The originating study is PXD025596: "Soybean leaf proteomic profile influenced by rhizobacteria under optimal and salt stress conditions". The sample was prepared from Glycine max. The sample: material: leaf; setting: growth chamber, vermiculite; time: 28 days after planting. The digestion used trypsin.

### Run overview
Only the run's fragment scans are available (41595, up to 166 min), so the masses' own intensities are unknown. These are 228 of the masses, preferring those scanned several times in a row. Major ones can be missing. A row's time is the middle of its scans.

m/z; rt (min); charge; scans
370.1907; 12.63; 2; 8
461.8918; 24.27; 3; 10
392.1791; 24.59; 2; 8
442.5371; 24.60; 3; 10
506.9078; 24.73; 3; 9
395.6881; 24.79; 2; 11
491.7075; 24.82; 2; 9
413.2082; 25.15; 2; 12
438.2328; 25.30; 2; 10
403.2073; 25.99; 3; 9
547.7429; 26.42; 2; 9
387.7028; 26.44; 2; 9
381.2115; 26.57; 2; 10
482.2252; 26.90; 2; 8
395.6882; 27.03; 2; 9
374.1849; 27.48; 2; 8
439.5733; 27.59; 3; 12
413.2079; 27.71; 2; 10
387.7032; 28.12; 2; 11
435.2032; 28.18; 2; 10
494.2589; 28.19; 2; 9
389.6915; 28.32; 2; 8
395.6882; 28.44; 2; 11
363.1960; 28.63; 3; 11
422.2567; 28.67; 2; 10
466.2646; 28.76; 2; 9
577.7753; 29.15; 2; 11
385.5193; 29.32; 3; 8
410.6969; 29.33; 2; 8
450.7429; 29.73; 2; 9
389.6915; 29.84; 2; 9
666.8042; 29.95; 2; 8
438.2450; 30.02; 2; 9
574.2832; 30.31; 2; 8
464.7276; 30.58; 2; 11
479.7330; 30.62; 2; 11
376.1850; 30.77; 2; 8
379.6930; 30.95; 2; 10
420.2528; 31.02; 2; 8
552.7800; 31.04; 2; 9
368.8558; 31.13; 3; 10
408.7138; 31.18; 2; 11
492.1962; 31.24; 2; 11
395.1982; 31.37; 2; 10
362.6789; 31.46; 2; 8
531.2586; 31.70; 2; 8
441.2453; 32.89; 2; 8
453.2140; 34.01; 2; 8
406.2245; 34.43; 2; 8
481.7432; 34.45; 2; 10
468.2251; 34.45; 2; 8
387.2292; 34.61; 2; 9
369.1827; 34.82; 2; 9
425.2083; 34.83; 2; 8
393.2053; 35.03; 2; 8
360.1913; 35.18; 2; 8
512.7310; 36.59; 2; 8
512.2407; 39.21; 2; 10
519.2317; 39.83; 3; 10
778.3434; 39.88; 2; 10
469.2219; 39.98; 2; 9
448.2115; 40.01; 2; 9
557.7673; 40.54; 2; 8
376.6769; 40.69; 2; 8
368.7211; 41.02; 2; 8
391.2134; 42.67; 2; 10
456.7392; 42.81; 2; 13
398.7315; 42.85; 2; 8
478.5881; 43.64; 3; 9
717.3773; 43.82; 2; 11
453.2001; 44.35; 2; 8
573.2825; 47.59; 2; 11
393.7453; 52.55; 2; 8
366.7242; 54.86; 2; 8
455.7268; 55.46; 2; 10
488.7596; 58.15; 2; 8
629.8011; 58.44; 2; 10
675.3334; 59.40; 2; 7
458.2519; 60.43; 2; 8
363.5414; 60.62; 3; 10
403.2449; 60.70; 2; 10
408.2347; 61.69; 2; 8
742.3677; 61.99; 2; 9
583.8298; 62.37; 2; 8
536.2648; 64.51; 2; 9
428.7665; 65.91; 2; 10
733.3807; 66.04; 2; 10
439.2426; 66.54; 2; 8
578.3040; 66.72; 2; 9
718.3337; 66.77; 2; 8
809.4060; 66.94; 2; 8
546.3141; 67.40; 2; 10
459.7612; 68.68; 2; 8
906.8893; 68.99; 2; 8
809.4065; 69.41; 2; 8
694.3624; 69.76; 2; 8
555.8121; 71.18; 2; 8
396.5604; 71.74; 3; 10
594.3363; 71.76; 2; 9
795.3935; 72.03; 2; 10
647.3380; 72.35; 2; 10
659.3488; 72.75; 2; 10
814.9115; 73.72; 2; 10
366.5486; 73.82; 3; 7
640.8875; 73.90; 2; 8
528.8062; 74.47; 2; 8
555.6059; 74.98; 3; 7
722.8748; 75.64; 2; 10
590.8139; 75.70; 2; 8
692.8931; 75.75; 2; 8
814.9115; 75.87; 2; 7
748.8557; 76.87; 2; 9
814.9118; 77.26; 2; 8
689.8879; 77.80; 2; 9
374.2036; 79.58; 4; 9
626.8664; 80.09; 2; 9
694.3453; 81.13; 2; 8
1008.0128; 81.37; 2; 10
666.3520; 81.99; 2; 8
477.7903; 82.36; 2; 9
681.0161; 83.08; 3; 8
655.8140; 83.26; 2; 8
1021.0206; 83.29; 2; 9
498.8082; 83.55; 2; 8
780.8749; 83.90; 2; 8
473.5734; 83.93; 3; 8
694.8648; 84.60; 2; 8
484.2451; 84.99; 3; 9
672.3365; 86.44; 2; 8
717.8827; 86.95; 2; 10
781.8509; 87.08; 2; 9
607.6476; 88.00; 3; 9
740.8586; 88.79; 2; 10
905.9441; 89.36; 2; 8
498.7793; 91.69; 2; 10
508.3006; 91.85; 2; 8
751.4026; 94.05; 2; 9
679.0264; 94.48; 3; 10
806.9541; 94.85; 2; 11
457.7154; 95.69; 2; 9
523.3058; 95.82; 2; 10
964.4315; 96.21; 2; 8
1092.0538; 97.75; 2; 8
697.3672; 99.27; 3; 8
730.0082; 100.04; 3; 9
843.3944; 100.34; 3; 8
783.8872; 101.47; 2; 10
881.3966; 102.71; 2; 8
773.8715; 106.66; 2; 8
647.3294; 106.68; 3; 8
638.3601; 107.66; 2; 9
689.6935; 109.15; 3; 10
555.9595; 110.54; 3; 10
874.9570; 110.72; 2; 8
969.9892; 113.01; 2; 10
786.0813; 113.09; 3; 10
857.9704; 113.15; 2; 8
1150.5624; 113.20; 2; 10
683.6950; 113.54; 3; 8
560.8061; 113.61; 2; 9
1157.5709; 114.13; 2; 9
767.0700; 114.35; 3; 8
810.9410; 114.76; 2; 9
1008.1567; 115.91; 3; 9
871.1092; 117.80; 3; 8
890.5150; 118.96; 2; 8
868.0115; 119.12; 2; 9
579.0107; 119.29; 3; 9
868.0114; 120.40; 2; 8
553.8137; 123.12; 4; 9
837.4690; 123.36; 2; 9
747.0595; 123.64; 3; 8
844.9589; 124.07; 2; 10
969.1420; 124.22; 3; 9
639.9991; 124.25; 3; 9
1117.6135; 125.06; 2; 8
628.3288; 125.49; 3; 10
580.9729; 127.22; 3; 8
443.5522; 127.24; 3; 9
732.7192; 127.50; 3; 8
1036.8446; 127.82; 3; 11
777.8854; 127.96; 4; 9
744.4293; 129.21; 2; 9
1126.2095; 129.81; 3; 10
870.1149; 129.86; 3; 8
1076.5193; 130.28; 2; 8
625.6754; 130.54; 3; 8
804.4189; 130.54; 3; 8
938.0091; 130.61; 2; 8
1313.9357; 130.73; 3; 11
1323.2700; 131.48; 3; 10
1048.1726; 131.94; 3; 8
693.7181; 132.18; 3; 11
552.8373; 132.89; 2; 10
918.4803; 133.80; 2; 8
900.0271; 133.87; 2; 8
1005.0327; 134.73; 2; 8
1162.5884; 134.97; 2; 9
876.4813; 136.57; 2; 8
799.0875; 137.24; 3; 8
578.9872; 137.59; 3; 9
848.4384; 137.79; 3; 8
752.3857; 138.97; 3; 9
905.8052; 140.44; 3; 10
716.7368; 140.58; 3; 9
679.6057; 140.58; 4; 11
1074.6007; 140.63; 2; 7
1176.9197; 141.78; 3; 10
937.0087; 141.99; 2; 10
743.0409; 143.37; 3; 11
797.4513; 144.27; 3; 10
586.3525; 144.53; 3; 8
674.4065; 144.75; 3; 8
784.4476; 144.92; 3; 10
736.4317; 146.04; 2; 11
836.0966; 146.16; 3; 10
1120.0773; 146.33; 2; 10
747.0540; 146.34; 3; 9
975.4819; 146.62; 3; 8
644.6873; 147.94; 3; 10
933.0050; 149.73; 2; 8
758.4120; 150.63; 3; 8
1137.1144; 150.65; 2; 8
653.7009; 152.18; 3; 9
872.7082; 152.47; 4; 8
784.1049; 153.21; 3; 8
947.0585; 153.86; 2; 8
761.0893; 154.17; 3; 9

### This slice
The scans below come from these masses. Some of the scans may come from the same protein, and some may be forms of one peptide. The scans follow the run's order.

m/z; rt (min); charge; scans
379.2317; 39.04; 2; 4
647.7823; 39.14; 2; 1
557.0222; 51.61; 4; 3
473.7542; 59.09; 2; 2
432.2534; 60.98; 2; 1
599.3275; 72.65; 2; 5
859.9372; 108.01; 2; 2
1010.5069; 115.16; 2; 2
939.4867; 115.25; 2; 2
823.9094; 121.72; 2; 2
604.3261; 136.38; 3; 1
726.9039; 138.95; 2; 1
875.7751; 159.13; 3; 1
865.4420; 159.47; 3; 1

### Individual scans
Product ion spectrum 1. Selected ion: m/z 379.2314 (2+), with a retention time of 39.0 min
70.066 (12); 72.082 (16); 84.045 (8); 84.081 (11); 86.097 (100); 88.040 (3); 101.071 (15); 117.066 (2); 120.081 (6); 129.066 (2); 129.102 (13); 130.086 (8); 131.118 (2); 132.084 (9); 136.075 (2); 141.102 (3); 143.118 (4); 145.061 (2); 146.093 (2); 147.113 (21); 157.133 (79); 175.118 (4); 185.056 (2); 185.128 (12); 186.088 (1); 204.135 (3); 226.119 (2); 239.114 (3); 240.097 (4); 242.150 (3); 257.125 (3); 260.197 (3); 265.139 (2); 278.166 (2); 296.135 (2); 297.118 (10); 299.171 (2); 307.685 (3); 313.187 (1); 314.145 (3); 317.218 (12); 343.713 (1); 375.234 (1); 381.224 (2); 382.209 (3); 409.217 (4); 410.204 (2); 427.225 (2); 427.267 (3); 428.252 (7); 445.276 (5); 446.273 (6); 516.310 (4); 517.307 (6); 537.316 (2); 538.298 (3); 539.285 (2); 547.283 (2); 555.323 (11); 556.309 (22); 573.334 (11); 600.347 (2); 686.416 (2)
Assignment: ALQGLQK
Conf.: tentative, 60%
Other contenders: other, tentative, 40%
Assignments:
- 84.045: Imm-Q-NH3
- 84.081: Imm-K-NH3
- 86.097: Imm-L/I
- 101.071: Imm-Q
- 129.102: y1-H2O
- 130.086: y1-NH3
- 147.113: y1
- 157.133: a2
- 185.128: b2
- 186.088: int(QG)
- 242.150: int(LQ)
- 299.171: int(LQG)
- 313.187: b3
- 343.713: y6++
- 427.267: y4-H2O
- 428.252: y4-NH3
- 445.276: y4
- 556.309: y5-NH3
- 573.334: y5
- 686.416: y6

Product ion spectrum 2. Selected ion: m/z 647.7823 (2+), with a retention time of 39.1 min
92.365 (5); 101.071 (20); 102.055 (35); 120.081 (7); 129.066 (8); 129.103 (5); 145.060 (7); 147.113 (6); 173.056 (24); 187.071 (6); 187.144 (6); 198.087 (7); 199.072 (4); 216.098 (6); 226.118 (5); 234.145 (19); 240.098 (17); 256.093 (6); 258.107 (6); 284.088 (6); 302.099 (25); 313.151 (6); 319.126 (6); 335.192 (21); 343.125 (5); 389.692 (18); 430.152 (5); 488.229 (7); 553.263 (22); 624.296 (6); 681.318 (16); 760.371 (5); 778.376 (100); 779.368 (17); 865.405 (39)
Assignment: DGEQSPGASMTSK
Conf.: firm, 99%
Other contenders: nothing close
Assignments:
- 101.071: Imm-Q
- 102.055: Imm-E
- 129.066: int(GA)
- 129.103: y1-H2O
- 145.060: a2
- 147.113: y1
- 173.056: b2
- 187.071: int(GE)
- 198.087: int(QS-H2O)
- 216.098: int(QS)
- 226.118: int(PGA)
- 234.145: y2
- 240.098: int(EQ-H2O)
- 258.107: int(EQ)
- 284.088: b3-H2O
- 302.099: b3
- 313.151: int(QSP)
- 335.192: y3
- 389.692: y8++
- 430.152: b4
- 488.229: y10-H2O++
- 553.263: y5
- 624.296: y6
- 681.318: y7
- 760.371: y8-H2O
- 778.376: y8
- 865.405: y9

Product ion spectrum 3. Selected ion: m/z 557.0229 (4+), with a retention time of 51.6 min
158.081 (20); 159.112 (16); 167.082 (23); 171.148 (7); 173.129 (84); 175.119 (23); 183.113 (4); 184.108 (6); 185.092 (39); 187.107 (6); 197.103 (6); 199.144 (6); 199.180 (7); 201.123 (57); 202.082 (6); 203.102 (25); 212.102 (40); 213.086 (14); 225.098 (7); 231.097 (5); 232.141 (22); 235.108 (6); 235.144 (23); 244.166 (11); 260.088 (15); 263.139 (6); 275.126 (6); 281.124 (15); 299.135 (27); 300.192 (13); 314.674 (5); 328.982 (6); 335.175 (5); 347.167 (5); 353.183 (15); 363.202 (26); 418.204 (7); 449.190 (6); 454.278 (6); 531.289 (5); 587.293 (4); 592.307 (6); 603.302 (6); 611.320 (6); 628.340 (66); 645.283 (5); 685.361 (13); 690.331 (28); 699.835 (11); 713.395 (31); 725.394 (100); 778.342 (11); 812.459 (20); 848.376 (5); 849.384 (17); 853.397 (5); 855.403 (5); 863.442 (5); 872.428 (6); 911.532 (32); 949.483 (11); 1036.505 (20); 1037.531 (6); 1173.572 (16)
Assignment: ETPNSVSISHHSSHPPLNER
Conf.: good, 90%
Other contenders: nothing close
Assignments:
- 175.119: y1
- 203.102: a2
- 213.086: b2-H2O
- 231.097: b2
- 281.124: int(PNS-H2O)
- 299.135: int(PNS)
- 300.192: int(VSI)
- 314.674: y5++
- 363.202: y6++
- 418.204: y3
- 449.190: int(SHHS)
- 531.289: y4
- 587.293: y10++
- 603.302: b17+++
- 611.320: y5-NH3
- 628.340: y5
- 690.331: y12-H2O++
- 725.394: y6
- 949.483: y8
- 1036.505: y9
- 1173.572: y10

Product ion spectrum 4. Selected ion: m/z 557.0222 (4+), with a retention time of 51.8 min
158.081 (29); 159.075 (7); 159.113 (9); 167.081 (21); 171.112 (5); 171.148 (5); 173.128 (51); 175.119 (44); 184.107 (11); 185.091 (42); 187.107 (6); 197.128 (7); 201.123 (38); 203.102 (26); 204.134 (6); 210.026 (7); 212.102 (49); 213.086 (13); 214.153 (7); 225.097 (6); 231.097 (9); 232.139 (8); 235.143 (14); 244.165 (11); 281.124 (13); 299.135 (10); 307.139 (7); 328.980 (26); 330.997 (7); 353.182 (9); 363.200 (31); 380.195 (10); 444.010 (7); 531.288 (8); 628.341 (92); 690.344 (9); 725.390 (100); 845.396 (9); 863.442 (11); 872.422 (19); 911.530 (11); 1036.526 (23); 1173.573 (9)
The same precursor as scan 3 and at about the same time. Recurring here: that scan's b2, y1, y4, y5, y6, y6++ and y10.
Assignment: ETPNSVSISHHSSHPPLNER
Conf.: good, 90%
Other contenders: nothing close
Assignments:
- 159.113: int(SV-CO)
- 173.128: int(SI-CO)
- 175.119: y1
- 184.107: int(PN-CO)
- 187.107: int(SV)
- 201.123: int(SI)
- 203.102: a2
- 212.102: int(PN)
- 213.086: b2-H2O
- 225.097: int(SH)
- 231.097: b2
- 281.124: int(PNS-H2O)
- 299.135: int(PNS)
- 363.200: y6++
- 531.288: y4
- 628.341: y5
- 725.390: y6
- 1173.573: y10

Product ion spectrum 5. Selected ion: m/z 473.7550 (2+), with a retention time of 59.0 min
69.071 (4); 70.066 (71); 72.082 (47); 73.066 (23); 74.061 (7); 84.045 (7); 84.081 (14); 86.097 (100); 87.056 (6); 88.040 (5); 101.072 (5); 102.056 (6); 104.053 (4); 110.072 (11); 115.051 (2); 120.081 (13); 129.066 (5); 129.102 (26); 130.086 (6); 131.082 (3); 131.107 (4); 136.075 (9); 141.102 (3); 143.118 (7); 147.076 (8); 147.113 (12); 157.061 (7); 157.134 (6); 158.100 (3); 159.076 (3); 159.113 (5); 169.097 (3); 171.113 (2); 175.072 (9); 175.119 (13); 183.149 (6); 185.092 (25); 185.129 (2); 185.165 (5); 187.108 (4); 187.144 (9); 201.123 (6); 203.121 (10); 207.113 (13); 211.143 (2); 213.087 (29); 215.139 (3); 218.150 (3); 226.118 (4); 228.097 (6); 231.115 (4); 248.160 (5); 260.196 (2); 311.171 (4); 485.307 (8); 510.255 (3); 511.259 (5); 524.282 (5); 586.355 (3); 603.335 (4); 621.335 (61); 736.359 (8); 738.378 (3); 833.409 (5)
Assignment: IPDPSYVR
Conf.: firm, 99%
Other contenders: nothing close
Assignments:
- 70.066: Imm-P
- 72.082: Imm-V
- 86.097: Imm-L/I
- 88.040: Imm-D
- 136.075: Imm-Y
- 175.119: y1
- 183.149: a2
- 185.092: int(PS)
- 211.143: b2
- 213.087: int(PD)
- 311.171: y5++
- 510.255: b5
- 524.282: y4
- 621.335: y5
- 736.359: y6
- 833.409: y7

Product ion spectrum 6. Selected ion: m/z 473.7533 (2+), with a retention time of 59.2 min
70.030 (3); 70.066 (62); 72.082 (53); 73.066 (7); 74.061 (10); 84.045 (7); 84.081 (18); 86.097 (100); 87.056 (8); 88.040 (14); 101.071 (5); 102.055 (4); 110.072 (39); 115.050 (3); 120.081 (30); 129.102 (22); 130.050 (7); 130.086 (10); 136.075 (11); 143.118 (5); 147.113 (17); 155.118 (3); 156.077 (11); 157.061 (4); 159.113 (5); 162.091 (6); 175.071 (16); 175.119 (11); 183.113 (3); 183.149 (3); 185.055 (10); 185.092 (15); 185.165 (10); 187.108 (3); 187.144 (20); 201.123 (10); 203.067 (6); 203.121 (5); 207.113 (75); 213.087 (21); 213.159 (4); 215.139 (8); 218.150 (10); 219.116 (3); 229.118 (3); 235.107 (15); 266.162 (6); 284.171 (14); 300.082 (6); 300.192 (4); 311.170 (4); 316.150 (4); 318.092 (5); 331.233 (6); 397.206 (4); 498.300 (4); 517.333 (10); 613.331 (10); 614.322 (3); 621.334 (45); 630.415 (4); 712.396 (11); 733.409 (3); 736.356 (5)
Assignment: IPDPSYVR
Conf.: tentative, 50%
Other contenders: SFVDTLHK, speculative, 25%; other, speculative, 25%
Different peptides fit this precursor.
Assignments for the first candidate:
- 70.066: Imm-P
- 72.082: Imm-V
- 86.097: Imm-L/I
- 88.040: Imm-D
- 136.075: Imm-Y
- 175.119: y1
- 183.149: a2
- 311.170: y5++
- 621.334: y5
- 736.356: y6

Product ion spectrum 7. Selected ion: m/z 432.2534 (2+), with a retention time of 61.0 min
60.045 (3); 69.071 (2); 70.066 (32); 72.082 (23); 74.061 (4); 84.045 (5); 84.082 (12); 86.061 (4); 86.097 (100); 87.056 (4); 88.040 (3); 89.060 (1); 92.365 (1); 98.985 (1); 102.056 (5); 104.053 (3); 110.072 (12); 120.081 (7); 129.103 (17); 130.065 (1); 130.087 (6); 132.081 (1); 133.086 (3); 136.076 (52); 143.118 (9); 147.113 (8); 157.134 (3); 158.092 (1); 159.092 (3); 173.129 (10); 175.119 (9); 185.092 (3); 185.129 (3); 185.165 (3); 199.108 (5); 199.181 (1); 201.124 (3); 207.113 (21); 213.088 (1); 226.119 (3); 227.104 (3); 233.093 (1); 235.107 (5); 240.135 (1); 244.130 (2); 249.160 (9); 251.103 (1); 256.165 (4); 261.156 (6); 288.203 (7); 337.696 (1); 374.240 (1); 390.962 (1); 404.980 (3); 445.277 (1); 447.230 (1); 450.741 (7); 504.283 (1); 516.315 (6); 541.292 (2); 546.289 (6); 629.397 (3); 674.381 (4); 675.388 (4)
Assignment: AYIAALNK
Conf.: firm, 99%
Other contenders: nothing close
Assignments:
- 84.082: Imm-K-NH3
- 86.097: Imm-L/I
- 87.056: Imm-N
- 129.103: y1-H2O
- 130.087: y1-NH3
- 136.076: Imm-Y
- 147.113: y1
- 157.134: int(IA-CO)
- 185.129: int(IA)
- 207.113: a2
- 235.107: b2
- 244.130: y2-NH3
- 256.165: int(IAA)
- 261.156: y2
- 374.240: y3
- 445.277: y4
- 516.315: y5
- 629.397: y6

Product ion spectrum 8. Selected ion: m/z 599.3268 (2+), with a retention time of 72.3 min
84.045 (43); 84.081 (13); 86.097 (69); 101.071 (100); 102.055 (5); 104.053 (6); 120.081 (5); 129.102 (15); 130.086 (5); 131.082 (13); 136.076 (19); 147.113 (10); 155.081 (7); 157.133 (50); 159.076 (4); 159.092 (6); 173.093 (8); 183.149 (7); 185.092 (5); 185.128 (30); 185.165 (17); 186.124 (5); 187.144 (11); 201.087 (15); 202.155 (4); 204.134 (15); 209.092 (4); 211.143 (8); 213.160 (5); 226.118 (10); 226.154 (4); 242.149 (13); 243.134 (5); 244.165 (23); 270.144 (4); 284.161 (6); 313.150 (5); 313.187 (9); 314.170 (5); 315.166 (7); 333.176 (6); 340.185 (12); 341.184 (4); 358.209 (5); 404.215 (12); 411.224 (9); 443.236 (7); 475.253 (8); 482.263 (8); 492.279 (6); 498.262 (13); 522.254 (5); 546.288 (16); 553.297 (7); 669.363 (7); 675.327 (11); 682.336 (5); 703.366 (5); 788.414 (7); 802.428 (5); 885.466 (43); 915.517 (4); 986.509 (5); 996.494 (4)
Assignment: ALQPLEAAAEGK
Conf.: firm, 99%
Other contenders: nothing close
Assignments:
- 84.045: Imm-E-H2O
- 84.081: Imm-K-NH3
- 86.097: Imm-L/I
- 101.071: Imm-Q
- 102.055: Imm-E
- 129.102: y1-H2O
- 130.086: y1-NH3
- 147.113: y1
- 157.133: a2
- 185.128: b2
- 186.124: y2-H2O
- 204.134: y2
- 313.187: b3
- 314.170: int(LEA)
- 315.166: y3-H2O
- 333.176: y3
- 340.185: int(PLE)
- 404.215: y4
- 411.224: int(PLEA)
- 443.236: y9++
- 475.253: y5
- 482.263: int(PLEAA)
- 498.262: y10-H2O++
- 546.288: y6
- 553.297: int(PLEAAA)
- 675.327: y7
- 788.414: y8
- 885.466: y9
- 996.494: y10-NH3

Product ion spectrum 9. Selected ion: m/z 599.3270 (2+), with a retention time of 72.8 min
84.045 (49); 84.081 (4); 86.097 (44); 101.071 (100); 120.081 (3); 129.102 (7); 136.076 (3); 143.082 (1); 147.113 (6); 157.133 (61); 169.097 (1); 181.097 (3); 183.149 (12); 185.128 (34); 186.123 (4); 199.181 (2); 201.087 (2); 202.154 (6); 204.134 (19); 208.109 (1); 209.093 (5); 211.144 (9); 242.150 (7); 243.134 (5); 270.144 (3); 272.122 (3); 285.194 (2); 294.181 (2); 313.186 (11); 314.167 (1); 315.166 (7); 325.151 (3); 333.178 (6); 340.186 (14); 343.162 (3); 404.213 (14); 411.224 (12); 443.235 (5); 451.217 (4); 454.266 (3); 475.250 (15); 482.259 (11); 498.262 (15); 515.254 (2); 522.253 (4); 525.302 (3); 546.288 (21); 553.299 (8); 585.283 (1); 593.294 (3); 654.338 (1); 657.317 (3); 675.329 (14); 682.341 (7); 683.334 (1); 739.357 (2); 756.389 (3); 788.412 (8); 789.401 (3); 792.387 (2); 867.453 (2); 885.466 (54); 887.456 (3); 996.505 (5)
Same precursor as scan 8 and at about the same time. Recurring here: that scan's y3, y4, y5, y6, y7, y8, y9 and y9++.
Assignment: ALQPLEAAAEGK
Conf.: firm, 99%
Other contenders: nothing close
Assignments:
- 84.045: Imm-E-H2O
- 84.081: Imm-K-NH3
- 86.097: Imm-L/I
- 101.071: Imm-Q
- 129.102: y1-H2O
- 143.082: int(AA)
- 147.113: y1
- 157.133: a2
- 183.149: int(PL-CO)
- 185.128: b2
- 186.123: y2-H2O
- 201.087: int(EA)
- 204.134: y2
- 211.144: int(PL)
- 242.150: int(LQ)
- 243.134: int(LE)
- 272.122: int(EAA)
- 285.194: a3
- 313.186: b3
- 315.166: y3-H2O
- 333.178: y3
- 340.186: int(PLE)
- 343.162: int(EAAA)
- 404.213: y4
- 411.224: int(PLEA)
- 443.235: y9++
- 475.250: y5
- 482.259: int(PLEAA)
- 498.262: y10-H2O++
- 546.288: y6
- 553.299: int(PLEAAA)
- 657.317: y7-H2O
- 675.329: y7
- 788.412: y8
- 867.453: y9-H2O
- 885.466: y9
- 996.505: y10-NH3

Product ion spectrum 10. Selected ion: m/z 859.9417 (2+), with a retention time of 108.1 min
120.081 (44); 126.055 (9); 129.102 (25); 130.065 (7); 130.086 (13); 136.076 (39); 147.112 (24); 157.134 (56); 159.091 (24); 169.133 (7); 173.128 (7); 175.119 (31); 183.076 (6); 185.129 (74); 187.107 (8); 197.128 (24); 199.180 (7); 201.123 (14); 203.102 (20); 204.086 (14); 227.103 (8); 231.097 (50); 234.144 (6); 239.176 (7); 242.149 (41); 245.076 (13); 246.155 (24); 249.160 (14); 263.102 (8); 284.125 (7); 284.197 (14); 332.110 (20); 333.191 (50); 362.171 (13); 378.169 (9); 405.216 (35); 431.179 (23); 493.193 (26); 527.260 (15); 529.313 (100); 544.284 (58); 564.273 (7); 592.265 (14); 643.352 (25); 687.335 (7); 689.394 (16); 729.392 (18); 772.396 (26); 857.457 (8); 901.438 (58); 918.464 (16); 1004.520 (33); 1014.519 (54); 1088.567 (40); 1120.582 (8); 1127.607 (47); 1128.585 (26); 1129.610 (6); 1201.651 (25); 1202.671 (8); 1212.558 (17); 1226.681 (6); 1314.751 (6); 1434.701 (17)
Assignment: ALVSDEVFQAEPVWK via the M+1 peak
Conf.: firm, 98%
Other contenders: nothing close
Assignments:
- 120.081: Imm-F
- 129.102: y1-H2O
- 130.086: y1-NH3
- 147.112: y1
- 157.134: a2
- 159.091: Imm-W
- 185.129: b2
- 284.197: b3
- 332.110: int(SDE)
- 333.191: y2
- 431.179: int(VSDE)
- 529.313: y4
- 729.392: y6
- 857.457: y7
- 1004.520: y8
- 1434.701: y12
Probable second peptide in the scan: TEFDVLIEEVPSNAR [z=2] - y1 175.119, b2 231.097, y2 246.155, b3 378.169, b4 493.193, y5 544.284, b5 592.265, y6 643.352, y7 772.396, y8 901.438, y9 1014.519, y10 1127.607, y11 1226.681

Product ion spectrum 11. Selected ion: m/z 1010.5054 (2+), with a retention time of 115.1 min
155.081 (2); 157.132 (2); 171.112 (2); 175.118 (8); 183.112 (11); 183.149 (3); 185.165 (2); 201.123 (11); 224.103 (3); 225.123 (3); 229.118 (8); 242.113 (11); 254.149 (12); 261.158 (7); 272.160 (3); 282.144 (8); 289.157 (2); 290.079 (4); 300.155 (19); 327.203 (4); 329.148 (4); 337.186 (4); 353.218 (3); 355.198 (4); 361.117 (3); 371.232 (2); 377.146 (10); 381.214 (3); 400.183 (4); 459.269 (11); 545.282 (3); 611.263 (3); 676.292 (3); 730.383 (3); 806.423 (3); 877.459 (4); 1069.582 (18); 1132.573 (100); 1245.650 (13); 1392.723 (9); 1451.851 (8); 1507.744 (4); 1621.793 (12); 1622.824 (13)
Assignment: EVAVNDFLPASAAFEAVNR
Conf.: firm, 99%
Other contenders: nothing close
Assignments:
- 171.112: int(VA)
- 175.118: y1
- 201.123: a2
- 229.118: b2
- 261.158: int(FL)
- 272.160: a3
- 282.144: b3-H2O
- 289.157: y2
- 300.155: b3
- 329.148: int(VND)
- 377.146: int(NDF)
- 381.214: b4-H2O
- 400.183: int(AVND)
- 459.269: y4
- 611.263: b6-NH3
- 806.423: y7
- 877.459: y8
- 1132.573: y11
- 1245.650: y12
- 1392.723: y13
- 1507.744: y14
- 1621.793: y15

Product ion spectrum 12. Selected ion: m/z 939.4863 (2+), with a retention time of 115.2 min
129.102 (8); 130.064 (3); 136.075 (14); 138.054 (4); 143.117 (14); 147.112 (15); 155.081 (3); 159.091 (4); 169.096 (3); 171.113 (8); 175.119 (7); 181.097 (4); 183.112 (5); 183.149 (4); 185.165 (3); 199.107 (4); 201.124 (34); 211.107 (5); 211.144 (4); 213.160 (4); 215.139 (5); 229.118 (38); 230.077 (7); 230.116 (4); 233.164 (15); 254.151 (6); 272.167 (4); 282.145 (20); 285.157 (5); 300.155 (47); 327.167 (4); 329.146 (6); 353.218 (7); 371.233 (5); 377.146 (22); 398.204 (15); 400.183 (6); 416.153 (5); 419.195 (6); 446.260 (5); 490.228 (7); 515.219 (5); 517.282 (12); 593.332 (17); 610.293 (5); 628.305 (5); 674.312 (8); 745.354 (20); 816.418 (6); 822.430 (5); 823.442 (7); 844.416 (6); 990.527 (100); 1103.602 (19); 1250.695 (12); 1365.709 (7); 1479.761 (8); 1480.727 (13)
Assignment: EVAVNDFLPASAAFEAVK
Conf.: firm, 99%
Other contenders: nothing close
Assignments:
- 129.102: y1-H2O
- 143.117: int(VA-CO)
- 147.112: y1
- 169.096: int(PA)
- 171.113: int(VA)
- 183.149: int(LP-CO)
- 201.124: a2
- 211.107: b2-H2O
- 211.144: int(LP)
- 229.118: b2
- 230.077: int(ND)
- 230.116: int(ASA)
- 282.145: b3-H2O
- 285.157: int(AVN)
- 300.155: b3
- 327.167: int(PASA)
- 329.146: int(VND)
- 377.146: int(NDF)
- 398.204: int(PASAA)
- 400.183: int(AVND)
- 419.195: int(AAFE)
- 446.260: y4
- 490.228: int(NDFL)
- 593.332: y5
- 610.293: b6-H2O
- 628.305: b6
- 816.418: y16-H2O++
- 822.430: y8
- 990.527: y10
- 1103.602: y11
- 1250.695: y12
- 1365.709: y13
- 1479.761: y14

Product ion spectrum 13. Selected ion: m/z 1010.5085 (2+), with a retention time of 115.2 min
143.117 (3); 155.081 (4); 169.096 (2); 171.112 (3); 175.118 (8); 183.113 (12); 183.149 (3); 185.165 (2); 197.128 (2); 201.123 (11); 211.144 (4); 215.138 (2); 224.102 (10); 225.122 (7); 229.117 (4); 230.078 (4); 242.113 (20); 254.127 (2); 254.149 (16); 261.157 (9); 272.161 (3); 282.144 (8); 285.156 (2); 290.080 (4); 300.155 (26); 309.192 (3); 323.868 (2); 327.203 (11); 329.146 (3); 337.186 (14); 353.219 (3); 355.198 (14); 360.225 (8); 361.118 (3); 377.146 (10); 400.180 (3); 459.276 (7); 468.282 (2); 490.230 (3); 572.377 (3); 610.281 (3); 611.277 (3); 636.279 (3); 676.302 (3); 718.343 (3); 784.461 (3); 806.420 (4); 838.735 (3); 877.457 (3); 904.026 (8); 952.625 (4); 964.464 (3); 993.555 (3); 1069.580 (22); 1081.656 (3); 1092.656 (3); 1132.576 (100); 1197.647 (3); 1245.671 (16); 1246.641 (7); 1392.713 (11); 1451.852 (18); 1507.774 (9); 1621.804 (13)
The same precursor as scan 11 and at about the same time. Recurring here: that scan's y4, y7, y8, y11, y12, y13, y14 and y15.
Assignment: EVAVNDFLPASAAFEAVNR
Conf.: firm, 99%
Other contenders: nothing close
Assignments:
- 169.096: int(PA)
- 171.112: int(VA)
- 175.118: y1
- 183.149: int(LP-CO)
- 201.123: a2
- 211.144: int(LP)
- 229.117: b2
- 230.078: int(ND)
- 272.161: a3
- 282.144: b3-H2O
- 285.156: int(AVN)
- 300.155: b3
- 329.146: int(VND)
- 377.146: int(NDF)
- 459.276: y4
- 490.230: int(NDFL)
- 610.281: b6-H2O
- 611.277: b6-NH3
- 718.343: y6-NH3
- 806.420: y7
- 877.457: y8
- 1132.576: y11
- 1245.671: y12
- 1392.713: y13
- 1507.774: y14
- 1621.804: y15

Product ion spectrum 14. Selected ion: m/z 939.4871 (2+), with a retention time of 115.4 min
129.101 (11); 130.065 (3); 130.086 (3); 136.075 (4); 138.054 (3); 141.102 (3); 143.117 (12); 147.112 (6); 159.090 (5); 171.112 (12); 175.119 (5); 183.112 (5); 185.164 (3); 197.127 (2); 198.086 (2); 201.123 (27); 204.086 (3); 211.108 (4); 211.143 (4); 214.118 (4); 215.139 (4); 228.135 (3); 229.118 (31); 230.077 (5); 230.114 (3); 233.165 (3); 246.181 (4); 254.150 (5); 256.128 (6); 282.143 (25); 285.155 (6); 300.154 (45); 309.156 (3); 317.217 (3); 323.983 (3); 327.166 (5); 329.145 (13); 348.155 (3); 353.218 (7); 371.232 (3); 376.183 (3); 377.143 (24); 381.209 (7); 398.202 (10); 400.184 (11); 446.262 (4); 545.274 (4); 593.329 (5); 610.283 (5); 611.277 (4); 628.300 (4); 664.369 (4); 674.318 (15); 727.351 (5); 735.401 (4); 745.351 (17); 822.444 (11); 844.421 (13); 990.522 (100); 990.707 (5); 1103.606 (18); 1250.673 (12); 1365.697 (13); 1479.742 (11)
The same precursor as scan 12 and at about the same time. Shared peaks include that scan's y1, y4, y5, y10, y11, y12, y13 and y14.
Assignment: EVAVNDFLPASAAFEAVK
Conf.: firm, 99%
Other contenders: nothing close
Assignments:
- 129.101: y1-H2O
- 130.086: y1-NH3
- 143.117: int(VA-CO)
- 147.112: y1
- 171.112: int(VA)
- 201.123: a2
- 211.108: b2-H2O
- 211.143: int(LP)
- 214.118: int(VN)
- 229.118: b2
- 230.077: int(ND)
- 230.114: int(ASA)
- 246.181: y2
- 256.128: int(PAS)
- 282.143: b3-H2O
- 285.155: int(AVN)
- 300.154: b3
- 317.217: y3
- 327.166: int(PASA)
- 329.145: int(VND)
- 348.155: int(AFE)
- 376.183: int(DFL)
- 377.143: int(NDF)
- 381.209: b4-H2O
- 398.202: int(PASAA)
- 400.184: int(AVND)
- 446.262: y4
- 545.274: int(PASAAF)
- 593.329: y5
- 610.283: b6-H2O
- 664.369: y6
- 735.401: y7
- 990.522: y10
- 1103.606: y11
- 1250.673: y12
- 1365.697: y13
- 1479.742: y14

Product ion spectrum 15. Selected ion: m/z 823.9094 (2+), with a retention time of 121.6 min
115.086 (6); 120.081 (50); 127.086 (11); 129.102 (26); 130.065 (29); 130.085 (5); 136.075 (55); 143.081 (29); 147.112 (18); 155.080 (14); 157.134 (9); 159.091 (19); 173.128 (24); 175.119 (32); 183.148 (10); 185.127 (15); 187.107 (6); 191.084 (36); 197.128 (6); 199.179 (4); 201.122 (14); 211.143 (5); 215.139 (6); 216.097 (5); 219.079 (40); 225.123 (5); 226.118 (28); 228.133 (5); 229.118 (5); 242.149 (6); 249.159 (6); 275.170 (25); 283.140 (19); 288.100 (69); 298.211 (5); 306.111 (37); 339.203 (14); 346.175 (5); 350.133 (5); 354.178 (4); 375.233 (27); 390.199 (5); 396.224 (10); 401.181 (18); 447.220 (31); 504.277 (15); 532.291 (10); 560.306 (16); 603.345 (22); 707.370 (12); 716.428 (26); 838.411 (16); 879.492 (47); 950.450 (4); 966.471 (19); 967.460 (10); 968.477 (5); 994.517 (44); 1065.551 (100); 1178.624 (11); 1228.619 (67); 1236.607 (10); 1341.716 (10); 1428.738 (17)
Assignment: SMSLYADYIVESLR
Conf.: firm, 99%
Other contenders: nothing close
Assignments:
- 136.075: Imm-Y
- 173.128: int(SL-CO)
- 175.119: y1
- 191.084: a2
- 201.122: int(SL)
- 219.079: b2
- 229.118: int(VE)
- 288.100: b3-H2O
- 306.111: b3
- 350.133: int(YAD)
- 375.233: y3
- 401.181: b4-H2O
- 504.277: y4
- 603.345: y5
- 716.428: y6
- 879.492: y7
- 994.517: y8
- 1065.551: y9
- 1228.619: y10
- 1428.738: y12

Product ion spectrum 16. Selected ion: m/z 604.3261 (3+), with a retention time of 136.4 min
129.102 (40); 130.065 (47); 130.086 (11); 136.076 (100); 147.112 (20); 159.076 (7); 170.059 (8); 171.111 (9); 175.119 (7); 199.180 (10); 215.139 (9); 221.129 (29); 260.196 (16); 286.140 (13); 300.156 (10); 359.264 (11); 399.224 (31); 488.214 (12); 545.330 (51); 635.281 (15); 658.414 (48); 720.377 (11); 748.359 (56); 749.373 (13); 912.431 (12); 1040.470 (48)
Assignment: SDREFLYEILGEVIK
Conf.: firm, 99%
Other contenders: nothing close
Assignments:
- 129.102: y1-H2O
- 130.086: y1-NH3
- 136.076: Imm-Y
- 147.112: y1
- 171.111: int(LG)
- 260.196: y2
- 286.140: int(GEV)
- 300.156: int(LGE)
- 359.264: y3
- 399.224: int(LGEV)
- 488.214: b4
- 545.330: y5
- 635.281: b5
- 658.414: y6
- 748.359: b6
- 1040.470: b8

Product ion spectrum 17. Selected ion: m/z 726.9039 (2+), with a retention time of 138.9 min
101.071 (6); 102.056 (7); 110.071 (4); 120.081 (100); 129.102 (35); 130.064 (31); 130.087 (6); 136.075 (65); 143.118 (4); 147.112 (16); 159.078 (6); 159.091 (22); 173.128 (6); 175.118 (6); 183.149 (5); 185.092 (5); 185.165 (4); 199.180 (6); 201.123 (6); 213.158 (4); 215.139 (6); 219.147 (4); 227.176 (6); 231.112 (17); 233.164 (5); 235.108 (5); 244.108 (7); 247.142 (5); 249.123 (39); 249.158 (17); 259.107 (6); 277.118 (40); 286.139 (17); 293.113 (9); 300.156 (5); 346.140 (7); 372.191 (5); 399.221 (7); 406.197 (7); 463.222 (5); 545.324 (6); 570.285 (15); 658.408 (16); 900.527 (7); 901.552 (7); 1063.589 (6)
Against scan 16, this peptide measures about 358.16 Da lighter. Recurring here: that scan's y1, y5 and y6. Shifted by that mass: that scan's b5 to 277.118 (b2 here).
Assignment: EFLYEILGEVIK
Conf.: firm, 99%
Other contenders: nothing close
Assignments:
- 102.056: a1
- 120.081: Imm-F
- 129.102: y1-H2O
- 130.087: y1-NH3
- 136.075: Imm-Y
- 147.112: y1
- 185.165: int(VI-CO)
- 213.158: int(VI)
- 249.123: a2
- 259.107: b2-H2O
- 277.118: b2
- 286.139: int(GEV)
- 293.113: int(YE)
- 372.191: b3-H2O
- 399.221: int(LGEV)
- 545.324: y5
- 658.408: y6
- 900.527: y8
- 1063.589: y9

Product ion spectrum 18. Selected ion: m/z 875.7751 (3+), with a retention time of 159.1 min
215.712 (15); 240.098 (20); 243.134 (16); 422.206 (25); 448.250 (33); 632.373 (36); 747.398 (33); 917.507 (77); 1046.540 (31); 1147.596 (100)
Assignment: EQVTLLEYSMNAVTEGIDAIATTR
Conf.: good, 90%
Other contenders: nothing close
Assignments:
- 240.098: b2-H2O
- 243.134: int(LE)
- 448.250: y4
- 632.373: y6
- 747.398: y7
- 917.507: y9
- 1046.540: y10
- 1147.596: y11

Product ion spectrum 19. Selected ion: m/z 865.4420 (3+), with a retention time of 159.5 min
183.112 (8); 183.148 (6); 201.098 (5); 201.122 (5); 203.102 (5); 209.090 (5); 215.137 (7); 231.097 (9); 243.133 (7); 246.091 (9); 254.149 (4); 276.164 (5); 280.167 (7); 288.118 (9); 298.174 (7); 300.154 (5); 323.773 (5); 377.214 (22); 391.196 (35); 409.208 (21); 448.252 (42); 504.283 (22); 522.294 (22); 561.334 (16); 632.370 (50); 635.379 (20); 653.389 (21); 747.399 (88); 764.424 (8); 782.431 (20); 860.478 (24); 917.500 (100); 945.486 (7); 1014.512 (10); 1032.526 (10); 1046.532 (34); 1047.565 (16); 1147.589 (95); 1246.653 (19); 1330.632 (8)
Assignment: EPVTLLEYSMNAVTEGIDAIATTR
Conf.: firm, 99%
Other contenders: nothing close
Assignments:
- 183.112: int(VT-H2O)
- 201.122: int(VT)
- 203.102: int(TT)
- 209.090: b2-H2O
- 215.137: int(TL)
- 231.097: int(TE)
- 243.133: int(LE)
- 246.091: int(MN)
- 276.164: y2
- 288.118: int(TEG)
- 298.174: a3
- 300.154: int(EGI)
- 377.214: y3
- 409.208: b4-H2O
- 448.252: y4
- 522.294: b5-H2O
- 561.334: y5
- 632.370: y6
- 635.379: b6-H2O
- 653.389: b6
- 747.399: y7
- 764.424: b7-H2O
- 782.431: b7
- 860.478: y8
- 917.500: y9
- 945.486: b8
- 1014.512: b9-H2O
- 1032.526: b9
- 1046.532: y10
- 1147.589: y11
- 1246.653: y12
- 1330.632: b12-H2O

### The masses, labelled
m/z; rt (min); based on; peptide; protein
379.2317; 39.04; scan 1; ALQGLQK (uncertain); -
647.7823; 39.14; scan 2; DGEQSPGASMTSK; 2-isopropylmalate synthase (I1NJA3)
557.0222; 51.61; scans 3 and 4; ETPNSVSISHHSSHPPLNER; inorganic diphosphatase (A0A0R0EZU8)
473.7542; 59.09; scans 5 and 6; IPDPSYVR; 2-isopropylmalate synthase (I1NJA3)
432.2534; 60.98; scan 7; AYIAALNK; 2-isopropylmalate synthase (I1NJA3)
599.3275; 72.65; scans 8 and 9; ALQPLEAAAEGK; ATP-dependent Clp protease proteolytic subunit (I1JBF6)
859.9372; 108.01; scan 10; ALVSDEVFQAEPVWK via the M+1 peak; 2-isopropylmalate synthase (I1NJA3)
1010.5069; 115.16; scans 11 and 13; EVAVNDFLPASAAFEAVNR; a variant or close relative of inorganic diphosphatase (A0A0R0EZU8)
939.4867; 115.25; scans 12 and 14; EVAVNDFLPASAAFEAVK; inorganic diphosphatase (A0A0R0EZU8)
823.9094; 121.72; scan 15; SMSLYADYIVESLR; inorganic diphosphatase (A0A0R0EZU8)
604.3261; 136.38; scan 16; SDREFLYEILGEVIK; 2-isopropylmalate synthase (I1NJA3)
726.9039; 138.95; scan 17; EFLYEILGEVIK; 2-isopropylmalate synthase (I1NJA3)
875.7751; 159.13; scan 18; EQVTLLEYSMNAVTEGIDAIATTR; a variant or close relative of 2-isopropylmalate synthase (I1NJA3)
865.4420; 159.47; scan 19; EPVTLLEYSMNAVTEGIDAIATTR; 2-isopropylmalate synthase (I1NJA3)

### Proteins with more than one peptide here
- Scans 2, 5, 7, 10, 16, 17, 18 and 19: 8 peptides of 2-isopropylmalate synthase (LOC100812918, I1NJA3) or of its close relatives. Scan 6 may belong here too.
- Scans 3, 4, 11, 12, 13, 14 and 15: 4 peptides of inorganic diphosphatase (LOC100784203, A0A0R0EZU8) or of its close relatives.